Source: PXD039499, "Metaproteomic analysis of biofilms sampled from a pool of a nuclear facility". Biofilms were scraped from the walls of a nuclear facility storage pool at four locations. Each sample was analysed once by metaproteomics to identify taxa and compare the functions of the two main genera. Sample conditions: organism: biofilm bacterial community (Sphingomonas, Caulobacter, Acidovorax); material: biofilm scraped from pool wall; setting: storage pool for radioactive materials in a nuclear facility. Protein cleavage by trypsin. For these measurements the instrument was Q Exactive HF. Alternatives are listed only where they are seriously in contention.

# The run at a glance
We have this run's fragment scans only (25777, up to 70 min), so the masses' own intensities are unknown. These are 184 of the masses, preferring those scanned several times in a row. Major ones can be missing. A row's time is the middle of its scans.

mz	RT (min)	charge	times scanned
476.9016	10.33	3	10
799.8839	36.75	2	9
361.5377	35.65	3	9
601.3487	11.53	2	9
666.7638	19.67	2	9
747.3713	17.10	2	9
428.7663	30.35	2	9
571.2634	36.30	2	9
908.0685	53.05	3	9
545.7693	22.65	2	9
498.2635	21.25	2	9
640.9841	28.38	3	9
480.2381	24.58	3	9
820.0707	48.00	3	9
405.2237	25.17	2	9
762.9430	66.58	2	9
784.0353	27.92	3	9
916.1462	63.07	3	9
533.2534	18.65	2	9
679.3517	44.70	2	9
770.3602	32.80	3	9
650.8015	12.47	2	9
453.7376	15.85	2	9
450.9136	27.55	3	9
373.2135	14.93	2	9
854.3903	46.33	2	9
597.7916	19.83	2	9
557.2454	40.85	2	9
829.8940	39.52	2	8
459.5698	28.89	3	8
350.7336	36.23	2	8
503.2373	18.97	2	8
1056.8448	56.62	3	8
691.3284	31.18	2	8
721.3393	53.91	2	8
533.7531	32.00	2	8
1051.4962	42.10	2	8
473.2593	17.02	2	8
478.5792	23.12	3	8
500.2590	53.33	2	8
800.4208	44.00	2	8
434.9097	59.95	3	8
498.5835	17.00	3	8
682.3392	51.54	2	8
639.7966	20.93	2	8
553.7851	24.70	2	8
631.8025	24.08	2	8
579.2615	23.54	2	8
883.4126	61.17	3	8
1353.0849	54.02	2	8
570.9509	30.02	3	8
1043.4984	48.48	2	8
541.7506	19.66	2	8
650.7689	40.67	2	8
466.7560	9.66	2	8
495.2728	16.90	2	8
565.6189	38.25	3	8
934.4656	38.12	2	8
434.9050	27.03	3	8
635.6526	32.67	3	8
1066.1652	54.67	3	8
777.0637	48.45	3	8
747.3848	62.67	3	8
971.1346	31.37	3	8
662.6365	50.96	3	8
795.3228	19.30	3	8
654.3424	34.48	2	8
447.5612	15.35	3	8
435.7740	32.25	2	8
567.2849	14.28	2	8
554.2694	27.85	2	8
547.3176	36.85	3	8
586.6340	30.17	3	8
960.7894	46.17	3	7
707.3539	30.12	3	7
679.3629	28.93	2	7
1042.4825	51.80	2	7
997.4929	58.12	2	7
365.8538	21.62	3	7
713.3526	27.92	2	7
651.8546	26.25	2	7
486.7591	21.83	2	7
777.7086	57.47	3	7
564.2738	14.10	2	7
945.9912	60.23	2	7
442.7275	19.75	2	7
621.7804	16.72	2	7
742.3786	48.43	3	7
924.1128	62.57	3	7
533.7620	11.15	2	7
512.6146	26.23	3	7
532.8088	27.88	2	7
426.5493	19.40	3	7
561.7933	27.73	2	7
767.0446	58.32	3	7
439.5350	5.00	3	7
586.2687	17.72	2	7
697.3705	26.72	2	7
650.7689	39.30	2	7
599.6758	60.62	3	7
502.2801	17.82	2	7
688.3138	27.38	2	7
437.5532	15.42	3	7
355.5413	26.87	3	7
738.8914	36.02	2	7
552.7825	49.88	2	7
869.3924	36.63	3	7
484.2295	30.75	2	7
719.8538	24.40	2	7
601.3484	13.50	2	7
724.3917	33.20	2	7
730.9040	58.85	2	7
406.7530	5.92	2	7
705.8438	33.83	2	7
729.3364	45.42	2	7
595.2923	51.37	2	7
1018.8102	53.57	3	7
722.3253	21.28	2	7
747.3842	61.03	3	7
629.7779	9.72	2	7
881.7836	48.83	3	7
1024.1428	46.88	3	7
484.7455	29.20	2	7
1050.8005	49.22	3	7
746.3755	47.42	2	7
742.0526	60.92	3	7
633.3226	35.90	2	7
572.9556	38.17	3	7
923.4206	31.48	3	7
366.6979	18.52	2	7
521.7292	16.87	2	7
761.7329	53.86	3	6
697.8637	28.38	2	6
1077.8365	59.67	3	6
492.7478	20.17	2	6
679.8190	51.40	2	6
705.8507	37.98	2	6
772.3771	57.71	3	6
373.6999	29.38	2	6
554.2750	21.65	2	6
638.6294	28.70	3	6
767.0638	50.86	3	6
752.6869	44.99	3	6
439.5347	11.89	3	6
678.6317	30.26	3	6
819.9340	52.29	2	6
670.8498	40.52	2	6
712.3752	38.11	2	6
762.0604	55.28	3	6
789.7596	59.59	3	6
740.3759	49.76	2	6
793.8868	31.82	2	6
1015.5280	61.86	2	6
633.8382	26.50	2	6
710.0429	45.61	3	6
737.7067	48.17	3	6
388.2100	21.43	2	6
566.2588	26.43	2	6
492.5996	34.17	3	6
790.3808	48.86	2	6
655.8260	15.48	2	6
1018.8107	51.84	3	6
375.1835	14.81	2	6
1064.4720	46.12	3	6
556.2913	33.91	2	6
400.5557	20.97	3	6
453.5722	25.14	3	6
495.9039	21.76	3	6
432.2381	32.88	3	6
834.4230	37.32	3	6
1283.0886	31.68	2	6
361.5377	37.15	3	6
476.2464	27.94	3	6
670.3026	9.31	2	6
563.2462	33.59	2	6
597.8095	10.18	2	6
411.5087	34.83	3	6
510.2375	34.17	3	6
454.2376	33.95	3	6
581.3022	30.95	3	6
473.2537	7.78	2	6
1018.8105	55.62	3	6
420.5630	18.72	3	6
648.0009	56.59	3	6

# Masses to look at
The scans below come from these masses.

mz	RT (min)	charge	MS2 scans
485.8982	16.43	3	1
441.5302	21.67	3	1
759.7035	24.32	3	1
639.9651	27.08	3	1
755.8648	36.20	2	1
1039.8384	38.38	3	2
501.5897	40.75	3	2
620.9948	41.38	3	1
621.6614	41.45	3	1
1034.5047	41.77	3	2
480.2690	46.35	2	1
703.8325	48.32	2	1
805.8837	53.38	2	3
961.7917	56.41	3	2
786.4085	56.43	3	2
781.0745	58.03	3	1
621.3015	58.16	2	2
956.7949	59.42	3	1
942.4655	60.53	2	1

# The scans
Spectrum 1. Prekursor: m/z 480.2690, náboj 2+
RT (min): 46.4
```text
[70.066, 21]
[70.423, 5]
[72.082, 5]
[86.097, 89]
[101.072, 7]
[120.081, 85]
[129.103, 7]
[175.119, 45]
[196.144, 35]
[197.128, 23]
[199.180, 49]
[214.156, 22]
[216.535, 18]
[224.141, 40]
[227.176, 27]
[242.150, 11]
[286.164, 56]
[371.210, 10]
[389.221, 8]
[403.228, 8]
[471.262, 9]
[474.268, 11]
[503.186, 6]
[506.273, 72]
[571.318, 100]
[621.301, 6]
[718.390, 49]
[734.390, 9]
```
Best match: QLFPALDR, 0.98
Fragment annotation: {"y5": 571.318, "imm. L/I": 86.097, "imm. F": 120.081, "y5^2": 286.164, "y6": 718.390, "y1": 175.119, "b2-H2O": 224.141, "a2": 214.156, "imm. P": 70.066, "b2": 242.150, "y4": 474.268, "b3-H2O": 371.210, "p-H2O^2": 471.262, "b3": 389.221, "y3": 403.228, "a1": 101.072}

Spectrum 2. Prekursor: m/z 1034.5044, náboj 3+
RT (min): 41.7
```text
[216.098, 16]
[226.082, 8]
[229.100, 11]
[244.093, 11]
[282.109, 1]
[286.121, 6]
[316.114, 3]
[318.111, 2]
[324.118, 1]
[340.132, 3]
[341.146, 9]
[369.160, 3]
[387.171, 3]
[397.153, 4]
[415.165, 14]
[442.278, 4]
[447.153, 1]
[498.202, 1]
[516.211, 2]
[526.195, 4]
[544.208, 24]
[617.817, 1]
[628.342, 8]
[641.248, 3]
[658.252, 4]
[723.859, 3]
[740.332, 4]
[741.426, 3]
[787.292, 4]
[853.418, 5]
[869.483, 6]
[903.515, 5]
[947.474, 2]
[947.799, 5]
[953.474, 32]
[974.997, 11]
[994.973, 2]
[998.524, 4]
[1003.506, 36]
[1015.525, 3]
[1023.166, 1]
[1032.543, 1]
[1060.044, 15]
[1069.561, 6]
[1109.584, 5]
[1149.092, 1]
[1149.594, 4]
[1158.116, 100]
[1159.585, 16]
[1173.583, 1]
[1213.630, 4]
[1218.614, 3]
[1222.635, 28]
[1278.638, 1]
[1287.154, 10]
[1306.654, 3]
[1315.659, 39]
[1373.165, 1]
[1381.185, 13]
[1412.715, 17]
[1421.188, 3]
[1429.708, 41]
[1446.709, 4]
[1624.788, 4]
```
Best match: NEPMGEEPVLGPARPDSGAQAEQIGERPVA, 0.99
Fragment annotation: {"y23^2": 1158.116, "y28^2": 1429.708, "y26^2": 1315.659, "y20^2": 1003.506, "y28^3": 953.474, "y24^2": 1222.635, "internal PMGEE": 544.208, "y14": 1412.715, "a2": 216.098, "y21^2": 1060.044, "internal EPMG": 415.165, "y27^2": 1381.185, "internal PM": 229.100, "y19^2": 974.997, "b2": 244.093, "y25^2": 1287.154, "b3": 341.146, "y6": 628.342, "b2-H2O": 226.082, "y8": 869.483, "y10": 1069.561, "internal PMG": 286.121, "y22^2": 1109.584, "y24-H2O^2": 1213.630, "y16": 1624.788, "b7": 787.292, "y23-NH3^2": 1149.594, "b6": 658.252, "y4": 442.278, "y9": 998.524, "y7": 741.426, "y28-NH3^2": 1421.188, "y26-H2O^2": 1306.654, "internal GEE": 316.114, "internal MGE": 318.111, "y25-NH3^2": 1278.638, "b3-NH3": 324.118, "internal MGEE": 447.153}

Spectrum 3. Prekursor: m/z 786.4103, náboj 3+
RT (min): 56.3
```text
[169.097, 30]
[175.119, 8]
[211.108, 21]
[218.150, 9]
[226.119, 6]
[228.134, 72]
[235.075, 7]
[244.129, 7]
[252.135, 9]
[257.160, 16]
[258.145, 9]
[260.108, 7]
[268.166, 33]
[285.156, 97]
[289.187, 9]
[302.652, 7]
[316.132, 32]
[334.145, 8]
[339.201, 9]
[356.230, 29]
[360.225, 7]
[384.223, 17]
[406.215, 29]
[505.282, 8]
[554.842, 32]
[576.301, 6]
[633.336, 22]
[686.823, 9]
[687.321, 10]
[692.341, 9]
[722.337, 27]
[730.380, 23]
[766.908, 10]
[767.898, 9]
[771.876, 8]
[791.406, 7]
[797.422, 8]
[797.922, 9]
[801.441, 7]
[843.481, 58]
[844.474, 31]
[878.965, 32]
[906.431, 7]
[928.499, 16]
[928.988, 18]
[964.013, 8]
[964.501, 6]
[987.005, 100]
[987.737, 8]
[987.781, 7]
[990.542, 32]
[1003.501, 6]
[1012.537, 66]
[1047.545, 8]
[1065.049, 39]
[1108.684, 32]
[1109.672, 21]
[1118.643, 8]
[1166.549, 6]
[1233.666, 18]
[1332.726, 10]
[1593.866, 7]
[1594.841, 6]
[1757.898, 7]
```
Best match: VSM[Oxidation]PAVYGGFVDKFPLGAVMQK, 0.90
Fragment annotation: {"internal GAV": 228.134, "y19^2": 1012.537, "y8": 843.481, "internal PAV": 268.166, "y9": 990.542, "b3-H2O": 316.132, "y16^2": 878.965, "b2-H2O": 169.097, "y3": 406.215, "y6": 633.336, "y11": 1233.666, "y2-H2O": 257.160, "y17^2": 928.499, "y12": 1332.726, "internal PLGA": 339.201, "y15^2 isotope": 797.922, "y2-NH3": 258.145, "y10": 1118.643, "b3": 334.145, "y15^2": 797.422, "y4": 505.282, "y18^2": 964.013, "y15": 1593.866}

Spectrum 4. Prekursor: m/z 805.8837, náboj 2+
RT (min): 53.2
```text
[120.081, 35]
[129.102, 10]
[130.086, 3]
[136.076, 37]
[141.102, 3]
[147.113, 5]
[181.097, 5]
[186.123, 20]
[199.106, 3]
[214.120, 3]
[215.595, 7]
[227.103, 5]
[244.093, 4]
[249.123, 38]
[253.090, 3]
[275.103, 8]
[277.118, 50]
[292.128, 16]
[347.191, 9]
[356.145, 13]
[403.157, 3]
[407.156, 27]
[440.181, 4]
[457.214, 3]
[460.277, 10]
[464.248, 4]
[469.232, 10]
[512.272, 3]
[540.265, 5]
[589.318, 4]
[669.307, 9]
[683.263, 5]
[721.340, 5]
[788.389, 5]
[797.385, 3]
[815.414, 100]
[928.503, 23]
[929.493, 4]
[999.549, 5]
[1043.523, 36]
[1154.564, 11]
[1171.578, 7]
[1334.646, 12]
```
Best match: FEYQDIPEELAEK, 0.99
Fragment annotation: {"y7": 815.414, "b2": 277.118, "a2": 249.123, "imm. Y": 136.076, "y9": 1043.523, "imm. F": 120.081, "internal YQD": 407.156, "y8": 928.503, "internal YQ": 292.128, "internal PEE": 356.145, "y11": 1334.646, "y10-NH3": 1154.564, "y1-H2O": 129.102, "y4": 460.277, "internal IPEE": 469.232, "y3": 347.191, "internal PEELAE": 669.307, "y10": 1171.578, "b5": 683.263, "internal PEELA": 540.265, "internal PE": 227.103, "y1": 147.113, "b3": 440.181, "internal QD": 244.093, "y5": 589.318, "y1-NH3": 130.086, "internal PE-CO": 199.106}

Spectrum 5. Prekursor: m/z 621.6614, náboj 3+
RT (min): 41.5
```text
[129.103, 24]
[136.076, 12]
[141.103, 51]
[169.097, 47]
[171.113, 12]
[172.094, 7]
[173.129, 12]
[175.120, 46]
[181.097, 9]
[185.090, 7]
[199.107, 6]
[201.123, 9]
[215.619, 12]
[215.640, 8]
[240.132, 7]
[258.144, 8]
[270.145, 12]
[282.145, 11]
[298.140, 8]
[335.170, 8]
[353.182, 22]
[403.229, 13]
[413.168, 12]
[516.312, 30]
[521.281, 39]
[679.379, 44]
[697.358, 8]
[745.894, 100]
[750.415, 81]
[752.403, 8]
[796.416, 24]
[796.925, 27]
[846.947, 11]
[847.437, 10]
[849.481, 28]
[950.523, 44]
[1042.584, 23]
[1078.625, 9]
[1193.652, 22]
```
Best match: APTTPAEDKTVAYIIDR selected as M+2, 0.99
Fragment annotation: {"y13^2": 745.894, "y6": 750.415, "a2": 141.103, "b2": 169.097, "y1": 175.120, "y5": 679.379, "y8": 950.523, "y4": 516.312, "y7": 849.481, "y14^2": 796.416, "y10": 1193.652, "b4-H2O": 353.182, "y3": 403.229, "internal VA": 171.113, "internal PAED": 413.168, "internal TV-CO": 173.129, "imm. Y": 136.076, "b3": 270.145, "y15^2": 846.947, "y9": 1078.625, "internal TV": 201.123, "internal PT-H2O": 181.097, "internal PAE": 298.140, "internal PT": 199.107}

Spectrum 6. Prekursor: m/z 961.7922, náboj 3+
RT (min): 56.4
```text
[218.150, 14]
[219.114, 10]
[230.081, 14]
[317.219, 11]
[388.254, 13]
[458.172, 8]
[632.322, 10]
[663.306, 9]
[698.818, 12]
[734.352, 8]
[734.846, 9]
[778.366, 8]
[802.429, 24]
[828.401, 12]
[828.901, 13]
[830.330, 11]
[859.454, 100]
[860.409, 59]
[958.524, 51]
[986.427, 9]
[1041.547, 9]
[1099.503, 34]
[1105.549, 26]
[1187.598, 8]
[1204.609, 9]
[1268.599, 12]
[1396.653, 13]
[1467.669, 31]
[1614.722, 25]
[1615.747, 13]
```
Best match: AVVDGEYDHLPEAAFYM[Oxidation]VGGIDEAVAK selected as M+1, 0.99
Fragment annotation: {"y9": 859.454, "y10": 958.524, "b10": 1099.503, "b14": 1467.669, "y11": 1105.549, "b15": 1614.722, "y8": 802.429, "y2": 218.150, "y4": 388.254, "b13": 1396.653, "b13^2": 698.818, "y12": 1268.599, "y3": 317.219, "internal AF": 219.114, "y6": 632.322, "b9": 986.427, "y14-H2O^2": 734.846, "b12^2": 663.306, "b14^2": 734.352, "internal FYM[Oxidation]": 458.172}

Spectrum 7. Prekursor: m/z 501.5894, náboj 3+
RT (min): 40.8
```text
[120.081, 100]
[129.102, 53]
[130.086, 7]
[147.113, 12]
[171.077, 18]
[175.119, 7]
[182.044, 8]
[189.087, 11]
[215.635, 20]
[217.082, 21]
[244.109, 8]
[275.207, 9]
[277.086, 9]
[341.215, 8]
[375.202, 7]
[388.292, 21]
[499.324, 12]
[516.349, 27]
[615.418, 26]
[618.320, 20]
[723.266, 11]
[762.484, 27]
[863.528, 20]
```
Best match: TDM[Oxidation]EFTFVQLKK, 0.99
Fragment annotation: {"imm. F": 120.081, "y1-H2O": 129.102, "y6": 762.484, "y4": 516.349, "y5": 615.418, "b2": 217.082, "y3": 388.292, "y7": 863.528, "y4-NH3": 499.324, "y1": 147.113, "b6-H2O": 723.266, "a2": 189.087, "internal M[Oxidation]E": 277.086, "y2": 275.207, "internal VQL": 341.215, "internal FVQ": 375.202, "y1-NH3": 130.086}

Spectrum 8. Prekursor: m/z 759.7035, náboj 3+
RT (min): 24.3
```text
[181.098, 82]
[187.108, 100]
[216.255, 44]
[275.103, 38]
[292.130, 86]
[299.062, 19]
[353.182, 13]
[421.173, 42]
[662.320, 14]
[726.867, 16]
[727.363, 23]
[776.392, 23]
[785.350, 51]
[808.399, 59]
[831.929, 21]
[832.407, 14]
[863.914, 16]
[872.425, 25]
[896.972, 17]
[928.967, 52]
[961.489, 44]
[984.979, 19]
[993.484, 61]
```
Best match: YQELQVSAQLHGDRM[Oxidation]QETK, 0.85
Fragment annotation: {"internal VS": 187.108, "b2": 292.130, "y17^2": 993.484, "y6": 808.399, "y16^2": 928.967, "y17-CH4SO^2": 961.489, "b3": 421.173, "b2-NH3": 275.103, "y15^2": 872.425, "y17-NH3^2": 984.979, "y16-CH4SO^2": 896.972, "y15-NH3^2": 863.914, "b5": 662.320}

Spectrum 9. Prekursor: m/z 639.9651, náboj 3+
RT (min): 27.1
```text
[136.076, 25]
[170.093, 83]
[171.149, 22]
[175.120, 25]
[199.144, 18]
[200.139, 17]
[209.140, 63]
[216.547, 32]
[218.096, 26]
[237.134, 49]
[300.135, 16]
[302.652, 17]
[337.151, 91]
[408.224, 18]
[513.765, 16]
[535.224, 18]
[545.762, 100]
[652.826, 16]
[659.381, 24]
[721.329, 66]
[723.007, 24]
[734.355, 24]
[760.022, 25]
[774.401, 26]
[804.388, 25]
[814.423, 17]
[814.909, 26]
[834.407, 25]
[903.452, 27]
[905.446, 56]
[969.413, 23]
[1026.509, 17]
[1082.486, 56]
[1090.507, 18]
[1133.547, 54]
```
Best match: HVMC[Carbamidomethyl]EKPMAISVAEC[Carbamidomethyl]R, 0.90
Fragment annotation: {"y6": 721.329, "a2": 209.140, "y8": 905.446, "y10": 1133.547, "b2": 237.134, "y7": 834.407, "y1": 175.120, "y4": 535.224, "internal PMA": 300.135}

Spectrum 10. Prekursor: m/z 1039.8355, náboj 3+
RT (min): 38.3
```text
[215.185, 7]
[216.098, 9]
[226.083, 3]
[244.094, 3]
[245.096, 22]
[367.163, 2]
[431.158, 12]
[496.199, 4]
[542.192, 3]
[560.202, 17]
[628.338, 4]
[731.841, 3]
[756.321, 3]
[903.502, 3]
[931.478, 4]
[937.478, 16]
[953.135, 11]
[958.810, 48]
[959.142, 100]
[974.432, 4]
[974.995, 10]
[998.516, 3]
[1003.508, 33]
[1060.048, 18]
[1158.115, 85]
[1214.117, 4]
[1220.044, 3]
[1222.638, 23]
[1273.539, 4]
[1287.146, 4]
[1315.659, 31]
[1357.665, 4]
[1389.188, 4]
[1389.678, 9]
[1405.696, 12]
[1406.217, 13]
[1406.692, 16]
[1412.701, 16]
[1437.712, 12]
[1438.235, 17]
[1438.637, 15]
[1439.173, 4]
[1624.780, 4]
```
Relative to scan 2, this peptide measures about 15.99 Da heavier. Recurring here: that scan's y16, y19^2, y20^2, y21^2, y23^2, y24^2, y25^2 and y26^2. Moved by the same mass, divided by the ion's charge: that scan's y27^2 to 1389.188, y28^2 to 1437.712, y28^3 to 958.810.
Best match: NEPM[Oxidation]GEEPVLGPARPDSGAQAEQIGERPVA, 0.90
Fragment annotation: {"y28^3 isotope": 959.142, "y23^2": 1158.115, "y28^3": 958.810, "y20^2": 1003.508, "y26^2": 1315.659, "y24^2": 1222.638, "internal PM[Oxidation]": 245.096, "y21^2": 1060.048, "internal PM[Oxidation]GEE": 560.202, "y14": 1412.701, "internal EPM[Oxidation]G": 431.158, "y28^2": 1437.712, "y19^2": 974.995, "y27^2 isotope": 1389.678, "a2": 216.098, "y25^2": 1287.146, "y24-NH3^2": 1214.117, "y16": 1624.780, "y6": 628.338, "y27^2": 1389.188, "b2-H2O": 226.083, "y9": 998.516, "b2": 244.094}

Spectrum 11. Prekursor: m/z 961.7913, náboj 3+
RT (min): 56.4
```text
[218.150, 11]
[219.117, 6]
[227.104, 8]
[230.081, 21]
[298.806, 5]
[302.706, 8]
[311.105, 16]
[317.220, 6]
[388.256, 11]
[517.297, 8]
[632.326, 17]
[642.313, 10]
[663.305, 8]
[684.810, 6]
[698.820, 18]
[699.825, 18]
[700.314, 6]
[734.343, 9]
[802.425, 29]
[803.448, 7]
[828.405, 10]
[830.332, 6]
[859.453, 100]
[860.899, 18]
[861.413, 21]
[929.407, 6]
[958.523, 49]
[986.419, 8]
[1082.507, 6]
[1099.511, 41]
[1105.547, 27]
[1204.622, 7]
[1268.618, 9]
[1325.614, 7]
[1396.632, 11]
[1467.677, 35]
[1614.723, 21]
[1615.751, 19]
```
Best match: AVVDGEYDHLPEAAFYM[Oxidation]VGGIDEAVAK selected as M+1, 0.99
Fragment annotation: {"y9": 859.453, "y10": 958.523, "b10": 1099.511, "b14": 1467.677, "y8": 802.425, "y11": 1105.547, "b15": 1614.723, "y13-NH3^2": 699.825, "b13^2": 698.820, "y6": 632.326, "internal YM[Oxidation]": 311.105, "y4": 388.256, "y2": 218.150, "b13": 1396.632, "b7": 734.343, "y12": 1268.618, "internal PE": 227.104, "y5": 517.297, "b9": 986.419, "b12^2": 663.305, "b12": 1325.614, "y12-CH4SO": 1204.622, "y3": 317.220}

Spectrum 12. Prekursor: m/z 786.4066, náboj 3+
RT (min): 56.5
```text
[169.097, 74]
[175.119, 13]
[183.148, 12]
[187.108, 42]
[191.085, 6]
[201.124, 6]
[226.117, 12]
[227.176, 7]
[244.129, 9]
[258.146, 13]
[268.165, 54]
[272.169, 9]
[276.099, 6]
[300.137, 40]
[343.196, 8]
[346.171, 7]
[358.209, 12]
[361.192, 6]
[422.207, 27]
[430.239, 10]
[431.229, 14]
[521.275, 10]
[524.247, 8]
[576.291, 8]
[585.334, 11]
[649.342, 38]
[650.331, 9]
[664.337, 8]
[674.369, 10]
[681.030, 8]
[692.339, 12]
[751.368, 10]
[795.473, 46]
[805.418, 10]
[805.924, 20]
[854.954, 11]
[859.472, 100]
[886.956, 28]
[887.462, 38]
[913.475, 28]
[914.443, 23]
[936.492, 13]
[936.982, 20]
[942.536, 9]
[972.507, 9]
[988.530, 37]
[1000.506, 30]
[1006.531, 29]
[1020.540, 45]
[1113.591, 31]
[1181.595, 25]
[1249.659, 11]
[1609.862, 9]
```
Best match: VSMPAVYGGFVDKFPLGAVM[Oxidation]QK, 0.99
Fragment annotation: {"y8": 859.472, "b2-H2O": 169.097, "internal PAV": 268.165, "y8-CH4SO": 795.473, "y19^2": 1020.540, "b2": 187.108, "b3-H2O": 300.137, "y16^2 isotope": 887.462, "y6": 649.342, "y19-CH4SO^2": 988.530, "y9": 1006.531, "y16^2": 886.956, "y3": 422.207, "y15^2 isotope": 805.924, "internal PAVY": 431.229, "y2-NH3": 258.146, "y17^2": 936.492, "y3-CH4SO": 358.209, "y11": 1249.659, "y6-CH4SO": 585.334, "b16^2": 854.954, "y15^2": 805.418, "y4": 521.275, "y8^2": 430.239, "internal DK": 244.129, "y9-CH4SO": 942.536, "y15": 1609.862, "internal VDK": 343.196, "internal M[Oxidation]Q": 276.099}

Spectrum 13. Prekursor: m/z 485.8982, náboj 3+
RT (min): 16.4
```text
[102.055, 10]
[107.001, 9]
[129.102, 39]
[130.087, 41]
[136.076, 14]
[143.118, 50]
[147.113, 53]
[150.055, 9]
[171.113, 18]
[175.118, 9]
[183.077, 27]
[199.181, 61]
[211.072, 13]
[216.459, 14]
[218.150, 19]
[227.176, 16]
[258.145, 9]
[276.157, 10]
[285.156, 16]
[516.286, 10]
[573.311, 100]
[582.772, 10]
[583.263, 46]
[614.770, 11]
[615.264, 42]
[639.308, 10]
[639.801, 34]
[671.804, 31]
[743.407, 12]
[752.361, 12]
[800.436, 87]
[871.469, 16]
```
Best match: no peptide assigned

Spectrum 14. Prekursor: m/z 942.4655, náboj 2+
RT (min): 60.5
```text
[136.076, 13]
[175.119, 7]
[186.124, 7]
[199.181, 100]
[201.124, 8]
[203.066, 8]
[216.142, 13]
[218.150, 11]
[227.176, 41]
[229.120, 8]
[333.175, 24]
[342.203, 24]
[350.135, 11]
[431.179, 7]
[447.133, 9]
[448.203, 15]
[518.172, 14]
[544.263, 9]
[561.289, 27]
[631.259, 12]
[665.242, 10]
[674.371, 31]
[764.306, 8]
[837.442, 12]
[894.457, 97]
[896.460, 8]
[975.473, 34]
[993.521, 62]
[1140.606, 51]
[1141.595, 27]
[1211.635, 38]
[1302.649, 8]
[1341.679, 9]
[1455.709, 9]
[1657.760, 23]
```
Best match: LIDSDEAFVGYLLDDAK, 0.99
Fragment annotation: {"a2": 199.181, "y8": 894.457, "y9": 993.521, "y10": 1140.606, "b2": 227.176, "y11": 1211.635, "y6": 674.371, "y5": 561.289, "b3": 342.203, "y3": 333.175, "y15": 1657.760, "y4": 448.203, "imm. Y": 136.076, "y7": 837.442, "y2": 218.150, "b5": 544.263, "y13": 1455.709, "internal DSDE": 447.133, "internal DS": 203.066, "internal ID": 229.120, "y2-NH3": 201.124, "y4-NH3": 431.179}

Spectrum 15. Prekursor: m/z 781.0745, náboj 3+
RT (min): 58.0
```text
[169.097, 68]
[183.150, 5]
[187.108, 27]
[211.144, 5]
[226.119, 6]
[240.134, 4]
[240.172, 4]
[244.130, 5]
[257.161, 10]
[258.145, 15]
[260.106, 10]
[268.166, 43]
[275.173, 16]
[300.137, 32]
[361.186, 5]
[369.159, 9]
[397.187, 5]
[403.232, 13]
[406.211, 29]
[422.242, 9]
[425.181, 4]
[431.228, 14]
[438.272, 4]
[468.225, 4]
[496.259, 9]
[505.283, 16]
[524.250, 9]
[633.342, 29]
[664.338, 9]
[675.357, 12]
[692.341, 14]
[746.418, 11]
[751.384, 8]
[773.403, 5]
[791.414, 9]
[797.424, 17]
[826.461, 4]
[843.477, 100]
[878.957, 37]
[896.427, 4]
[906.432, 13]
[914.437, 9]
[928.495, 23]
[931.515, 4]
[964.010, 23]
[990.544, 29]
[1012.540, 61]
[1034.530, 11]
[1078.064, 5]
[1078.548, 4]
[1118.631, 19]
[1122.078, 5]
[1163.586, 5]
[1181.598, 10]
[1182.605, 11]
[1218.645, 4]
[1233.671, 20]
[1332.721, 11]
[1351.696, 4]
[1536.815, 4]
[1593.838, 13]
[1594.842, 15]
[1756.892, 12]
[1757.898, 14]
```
Against scan 12, the neutral mass is about 16.00 Da lighter. Recurring here: that scan's b2. Shifted by that mass, divided by the ion's charge: that scan's y3 to 406.211, y4 to 505.283, y6 to 633.342, y8 to 843.477, y8^2 to 422.242.
Best match: VSMPAVYGGFVDKFPLGAVMQK, 0.99
Fragment annotation: {"y8": 843.477, "b2-H2O": 169.097, "y19^2": 1012.540, "internal PAV": 268.166, "y16^2": 878.957, "b3-H2O": 300.137, "y6": 633.342, "y3": 406.211, "y9": 990.544, "b2": 187.108, "y17^2": 928.495, "y18^2": 964.010, "y11": 1233.671, "y10": 1118.631, "y15^2": 797.424, "y4": 505.283, "y2": 275.173, "y2-NH3": 258.145, "y15 isotope": 1594.842, "y16 isotope": 1757.898, "internal PAVY": 431.228, "y15": 1593.838, "y16": 1756.892, "y19^3": 675.357, "y7": 746.418, "y12": 1332.721, "y2-H2O": 257.161, "internal MQ": 260.106, "y8^2": 422.242, "internal DK": 244.130, "internal PL-CO": 183.150, "internal GGFV": 361.186, "internal PL": 211.144, "b4-H2O": 397.187, "y20^2": 1078.064, "b5-H2O": 468.225, "y14": 1536.815, "b13": 1351.696, "internal YGGF": 425.181, "y8-NH3": 826.461, "internal PLGAV": 438.272}

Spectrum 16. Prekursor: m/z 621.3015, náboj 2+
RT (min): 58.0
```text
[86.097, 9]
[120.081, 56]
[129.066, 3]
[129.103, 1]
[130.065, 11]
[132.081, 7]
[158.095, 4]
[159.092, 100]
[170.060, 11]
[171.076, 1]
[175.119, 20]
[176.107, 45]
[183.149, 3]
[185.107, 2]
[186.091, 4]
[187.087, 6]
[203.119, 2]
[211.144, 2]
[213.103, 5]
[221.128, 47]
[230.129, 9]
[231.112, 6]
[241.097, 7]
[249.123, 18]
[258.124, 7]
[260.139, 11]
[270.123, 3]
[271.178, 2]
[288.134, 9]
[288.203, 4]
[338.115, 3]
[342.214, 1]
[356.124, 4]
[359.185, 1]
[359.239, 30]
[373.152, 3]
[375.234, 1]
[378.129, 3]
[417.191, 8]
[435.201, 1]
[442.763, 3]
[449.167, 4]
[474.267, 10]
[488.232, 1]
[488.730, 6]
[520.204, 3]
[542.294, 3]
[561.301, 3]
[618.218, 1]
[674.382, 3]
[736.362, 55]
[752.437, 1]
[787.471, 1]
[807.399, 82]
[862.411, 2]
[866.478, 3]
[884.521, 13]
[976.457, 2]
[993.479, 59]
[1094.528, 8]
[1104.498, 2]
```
Best match: FTWADFDAIR, 0.99
Fragment annotation: {"imm. W": 159.092, "y7": 807.399, "y8": 993.479, "imm. F": 120.081, "y6": 736.362, "a2": 221.128, "y3": 359.239, "y1": 175.119, "b2": 249.123, "internal TW-CO": 260.139, "y4": 474.267, "imm. L/I": 86.097, "internal TW": 288.134, "internal WA-CO": 230.129, "b3-H2O": 417.191, "y9": 1094.528, "internal WA": 258.124, "b2-H2O": 231.112, "y8-NH3^2": 488.730, "internal ADFD": 449.167, "y2": 288.203, "internal TW-H2O": 270.123, "internal WAD": 373.152, "internal DFD": 378.129, "y2-NH3": 271.178, "y8-NH3": 976.457, "y3-NH3": 342.214, "b4-H2O": 488.232, "b3": 435.201}
Probable second peptide in the scan: KEGGLGPLNIPLLADVTR (3+), giving y3 375.234, b6 542.294, y5 561.301, y6 674.382, y7 787.471, b9 866.478, y8 884.521

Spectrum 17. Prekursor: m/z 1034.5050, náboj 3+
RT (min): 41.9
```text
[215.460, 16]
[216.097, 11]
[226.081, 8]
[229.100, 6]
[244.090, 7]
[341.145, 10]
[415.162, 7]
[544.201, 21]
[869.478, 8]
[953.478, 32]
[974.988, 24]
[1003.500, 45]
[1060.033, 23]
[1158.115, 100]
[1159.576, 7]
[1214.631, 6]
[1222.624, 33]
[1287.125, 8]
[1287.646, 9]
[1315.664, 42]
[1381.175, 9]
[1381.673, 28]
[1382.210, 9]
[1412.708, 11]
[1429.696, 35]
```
The same precursor as scan 2 and at about the same time. The peaks in common include scan 2's y20^2, y21^2, y23^2, y24^2, y25^2, y26^2, y27^2 and y28^2.
Best match: NEPMGEEPVLGPARPDSGAQAEQIGERPVA, 0.90
Fragment annotation: {"y23^2": 1158.115, "y20^2": 1003.500, "y26^2": 1315.664, "y28^2": 1429.696, "y24^2": 1222.624, "y27^2 isotope": 1381.673, "y19^2": 974.988, "y21^2": 1060.033, "internal PMGEE": 544.201, "a2": 216.097, "y14": 1412.708, "b3": 341.145, "y27^2": 1381.175, "y25^2": 1287.125, "b2-H2O": 226.081, "y8": 869.478, "internal EPMG": 415.162, "b2": 244.090, "internal PM": 229.100}

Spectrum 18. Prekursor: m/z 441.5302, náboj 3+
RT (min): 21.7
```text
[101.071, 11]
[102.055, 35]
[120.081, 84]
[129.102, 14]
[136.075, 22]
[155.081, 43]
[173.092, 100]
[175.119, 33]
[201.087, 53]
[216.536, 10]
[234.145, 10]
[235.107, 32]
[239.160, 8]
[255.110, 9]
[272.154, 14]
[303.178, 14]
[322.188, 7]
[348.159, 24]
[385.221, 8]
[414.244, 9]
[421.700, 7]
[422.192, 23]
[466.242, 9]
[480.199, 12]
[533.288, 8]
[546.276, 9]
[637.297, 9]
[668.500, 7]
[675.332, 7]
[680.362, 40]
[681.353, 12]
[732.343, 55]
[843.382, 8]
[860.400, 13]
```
Best match: AEDFQGESHFR, 0.99
Fragment annotation: {"a2": 173.092, "imm. F": 120.081, "y6": 732.343, "b2": 201.087, "imm. E": 102.055, "y1": 175.119, "y7-NH3^2": 422.192, "y7": 860.400, "imm. Q": 101.071, "y4": 546.276, "y7-NH3": 843.382, "y7-H2O^2": 421.700, "y2": 322.188}

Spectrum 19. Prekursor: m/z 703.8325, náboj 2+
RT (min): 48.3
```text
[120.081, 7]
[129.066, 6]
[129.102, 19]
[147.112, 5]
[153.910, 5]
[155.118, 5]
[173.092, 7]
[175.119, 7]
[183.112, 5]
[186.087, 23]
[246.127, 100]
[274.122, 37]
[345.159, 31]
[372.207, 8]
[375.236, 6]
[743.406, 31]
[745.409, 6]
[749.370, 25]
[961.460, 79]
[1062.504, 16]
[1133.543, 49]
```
Best match: C[Carbamidomethyl]IATPDMMGVVGR, 0.90
Fragment annotation: {"a2": 246.127, "y9": 961.460, "y11": 1133.543, "b2": 274.122, "b3": 345.159, "y7": 749.370, "y10": 1062.504, "y1": 175.119, "internal AT": 173.092}

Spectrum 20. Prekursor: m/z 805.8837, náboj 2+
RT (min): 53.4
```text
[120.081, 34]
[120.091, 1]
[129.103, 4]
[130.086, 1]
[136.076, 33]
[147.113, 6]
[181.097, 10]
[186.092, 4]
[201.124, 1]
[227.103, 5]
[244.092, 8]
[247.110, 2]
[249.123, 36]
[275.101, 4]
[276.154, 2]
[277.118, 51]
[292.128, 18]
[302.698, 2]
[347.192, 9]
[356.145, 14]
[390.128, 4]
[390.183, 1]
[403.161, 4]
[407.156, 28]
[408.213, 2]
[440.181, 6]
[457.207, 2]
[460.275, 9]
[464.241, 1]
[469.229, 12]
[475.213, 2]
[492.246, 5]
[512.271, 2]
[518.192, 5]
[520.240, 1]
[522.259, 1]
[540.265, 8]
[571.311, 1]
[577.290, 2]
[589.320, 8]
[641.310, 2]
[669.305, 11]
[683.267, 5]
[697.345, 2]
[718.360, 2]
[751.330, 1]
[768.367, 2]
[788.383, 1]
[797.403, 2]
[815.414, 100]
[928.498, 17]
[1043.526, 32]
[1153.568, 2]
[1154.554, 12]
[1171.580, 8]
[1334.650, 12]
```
Same precursor as scan 4 and at about the same time. Recurring here: scan 4's y3, y4, y5, y7, y8, y9, y10 and y11.
Best match: FEYQDIPEELAEK, 0.99
Fragment annotation: {"y7": 815.414, "b2": 277.118, "a2": 249.123, "imm. F": 120.081, "imm. Y": 136.076, "y9": 1043.526, "internal YQD": 407.156, "internal YQ": 292.128, "y8": 928.498, "internal PEE": 356.145, "y11": 1334.650, "y10-NH3": 1154.554, "internal IPEE": 469.229, "internal PEELAE": 669.305, "y4": 460.275, "y3": 347.192, "internal QD": 244.092, "internal PEELA": 540.265, "y5": 589.320, "y10": 1171.580, "b3": 440.181, "y1": 147.113, "internal PE": 227.103, "b5": 683.267, "y1-H2O": 129.103, "y10-H2O": 1153.568, "y7^2": 408.213, "y7-H2O": 797.403, "y2": 276.154, "y6": 718.360, "y10-H2O^2": 577.290, "internal YQDI": 520.240, "y5-H2O": 571.311, "y1-NH3": 130.086}

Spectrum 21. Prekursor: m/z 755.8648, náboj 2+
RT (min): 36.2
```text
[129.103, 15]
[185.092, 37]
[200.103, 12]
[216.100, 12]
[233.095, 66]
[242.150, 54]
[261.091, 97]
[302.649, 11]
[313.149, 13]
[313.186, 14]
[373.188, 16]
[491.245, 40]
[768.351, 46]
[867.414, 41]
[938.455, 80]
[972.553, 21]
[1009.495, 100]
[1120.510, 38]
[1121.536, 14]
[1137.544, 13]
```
Best match: EMLQAAVNYSQEK, 0.99
Fragment annotation: {"y9": 1009.495, "b2": 261.091, "y8": 938.455, "a2": 233.095, "internal LQ": 242.150, "y6": 768.351, "y7": 867.414, "y4": 491.245, "y10-NH3": 1120.510, "internal MLQ": 373.188, "y1-H2O": 129.103, "internal LQA": 313.186, "y10": 1137.544, "internal QA": 200.103}

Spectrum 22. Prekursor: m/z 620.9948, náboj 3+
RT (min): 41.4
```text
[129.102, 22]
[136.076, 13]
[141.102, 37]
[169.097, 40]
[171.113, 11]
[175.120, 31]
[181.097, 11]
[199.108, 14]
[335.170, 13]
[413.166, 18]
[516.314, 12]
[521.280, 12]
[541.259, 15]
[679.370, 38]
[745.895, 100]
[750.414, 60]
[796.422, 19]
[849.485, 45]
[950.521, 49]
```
Best match: APTTPAEDKTVAYIIDR, 0.99
Fragment annotation: {"y13^2": 745.895, "y6": 750.414, "y8": 950.521, "y7": 849.485, "b2": 169.097, "y5": 679.370, "a2": 141.102, "y1": 175.120, "y14^2": 796.422, "internal PAED": 413.166, "internal PAEDK": 541.259, "internal PT": 199.108, "imm. Y": 136.076, "b6-H2O": 521.280, "y4": 516.314, "internal VA": 171.113, "internal PT-H2O": 181.097}

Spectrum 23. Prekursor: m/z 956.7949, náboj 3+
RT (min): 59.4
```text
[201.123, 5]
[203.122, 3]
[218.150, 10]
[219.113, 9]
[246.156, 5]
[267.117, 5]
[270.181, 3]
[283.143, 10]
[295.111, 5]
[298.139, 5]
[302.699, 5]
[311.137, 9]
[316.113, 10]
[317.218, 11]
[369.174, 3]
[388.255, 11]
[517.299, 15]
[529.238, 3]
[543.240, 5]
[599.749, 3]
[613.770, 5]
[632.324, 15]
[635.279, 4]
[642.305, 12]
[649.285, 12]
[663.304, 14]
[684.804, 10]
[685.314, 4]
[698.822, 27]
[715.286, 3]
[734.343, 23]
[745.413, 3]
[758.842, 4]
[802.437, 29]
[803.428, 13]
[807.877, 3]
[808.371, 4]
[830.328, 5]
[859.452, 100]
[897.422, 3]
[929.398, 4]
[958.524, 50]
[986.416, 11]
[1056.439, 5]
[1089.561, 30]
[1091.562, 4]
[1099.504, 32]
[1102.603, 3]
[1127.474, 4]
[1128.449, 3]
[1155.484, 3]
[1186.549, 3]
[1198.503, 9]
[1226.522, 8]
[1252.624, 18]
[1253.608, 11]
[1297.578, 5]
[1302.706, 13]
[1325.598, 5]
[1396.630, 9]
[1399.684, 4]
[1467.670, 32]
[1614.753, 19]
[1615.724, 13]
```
Best match: AVVDGEYDHLPEAAFYMVGGIDEAVAK selected as M+2, 0.99
Fragment annotation: {"y9": 859.452, "y10": 958.524, "b14": 1467.670, "b10": 1099.504, "y11": 1089.561, "y8": 802.437, "b13^2": 698.822, "b7": 734.343, "b15": 1614.753, "y12": 1252.624, "y5": 517.299, "y6": 632.324, "b12^2": 663.304, "y3": 317.218, "b9": 986.416, "y4": 388.255, "y2": 218.150, "internal FY-CO": 283.143, "internal DEA": 316.113, "internal FY": 311.137, "b13": 1396.630, "internal AF": 219.113, "b12": 1325.598, "internal PEA": 298.139, "internal YM": 295.111, "y2-NH3": 201.123, "internal YM-CO": 267.117, "b15^2 isotope": 808.371, "y13": 1399.684, "y7": 745.413, "b15^2": 807.877, "b3": 270.181, "internal PEAA": 369.174, "internal YDHL": 529.238}

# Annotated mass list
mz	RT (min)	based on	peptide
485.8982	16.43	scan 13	unassigned
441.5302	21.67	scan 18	AEDFQGESHFR
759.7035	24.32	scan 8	YQELQVSAQLHGDRM[Oxidation]QETK
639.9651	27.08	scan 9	HVMC[Carbamidomethyl]EKPMAISVAEC[Carbamidomethyl]R
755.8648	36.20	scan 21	EMLQAAVNYSQEK
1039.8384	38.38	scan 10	NEPM[Oxidation]GEEPVLGPARPDSGAQAEQIGERPVA
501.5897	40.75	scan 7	TDM[Oxidation]EFTFVQLKK
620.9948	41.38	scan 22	APTTPAEDKTVAYIIDR
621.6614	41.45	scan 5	APTTPAEDKTVAYIIDR selected as M+2
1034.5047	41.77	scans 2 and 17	NEPMGEEPVLGPARPDSGAQAEQIGERPVA
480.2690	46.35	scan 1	QLFPALDR
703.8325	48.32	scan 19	C[Carbamidomethyl]IATPDMMGVVGR
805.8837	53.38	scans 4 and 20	FEYQDIPEELAEK
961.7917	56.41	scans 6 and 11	AVVDGEYDHLPEAAFYM[Oxidation]VGGIDEAVAK selected as M+1
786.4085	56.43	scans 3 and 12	VSMPAVYGGFVDKFPLGAVM[Oxidation]QK
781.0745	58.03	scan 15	VSMPAVYGGFVDKFPLGAVMQK
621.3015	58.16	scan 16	FTWADFDAIR
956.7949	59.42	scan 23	AVVDGEYDHLPEAAFYMVGGIDEAVAK selected as M+2
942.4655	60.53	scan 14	LIDSDEAFVGYLLDDAK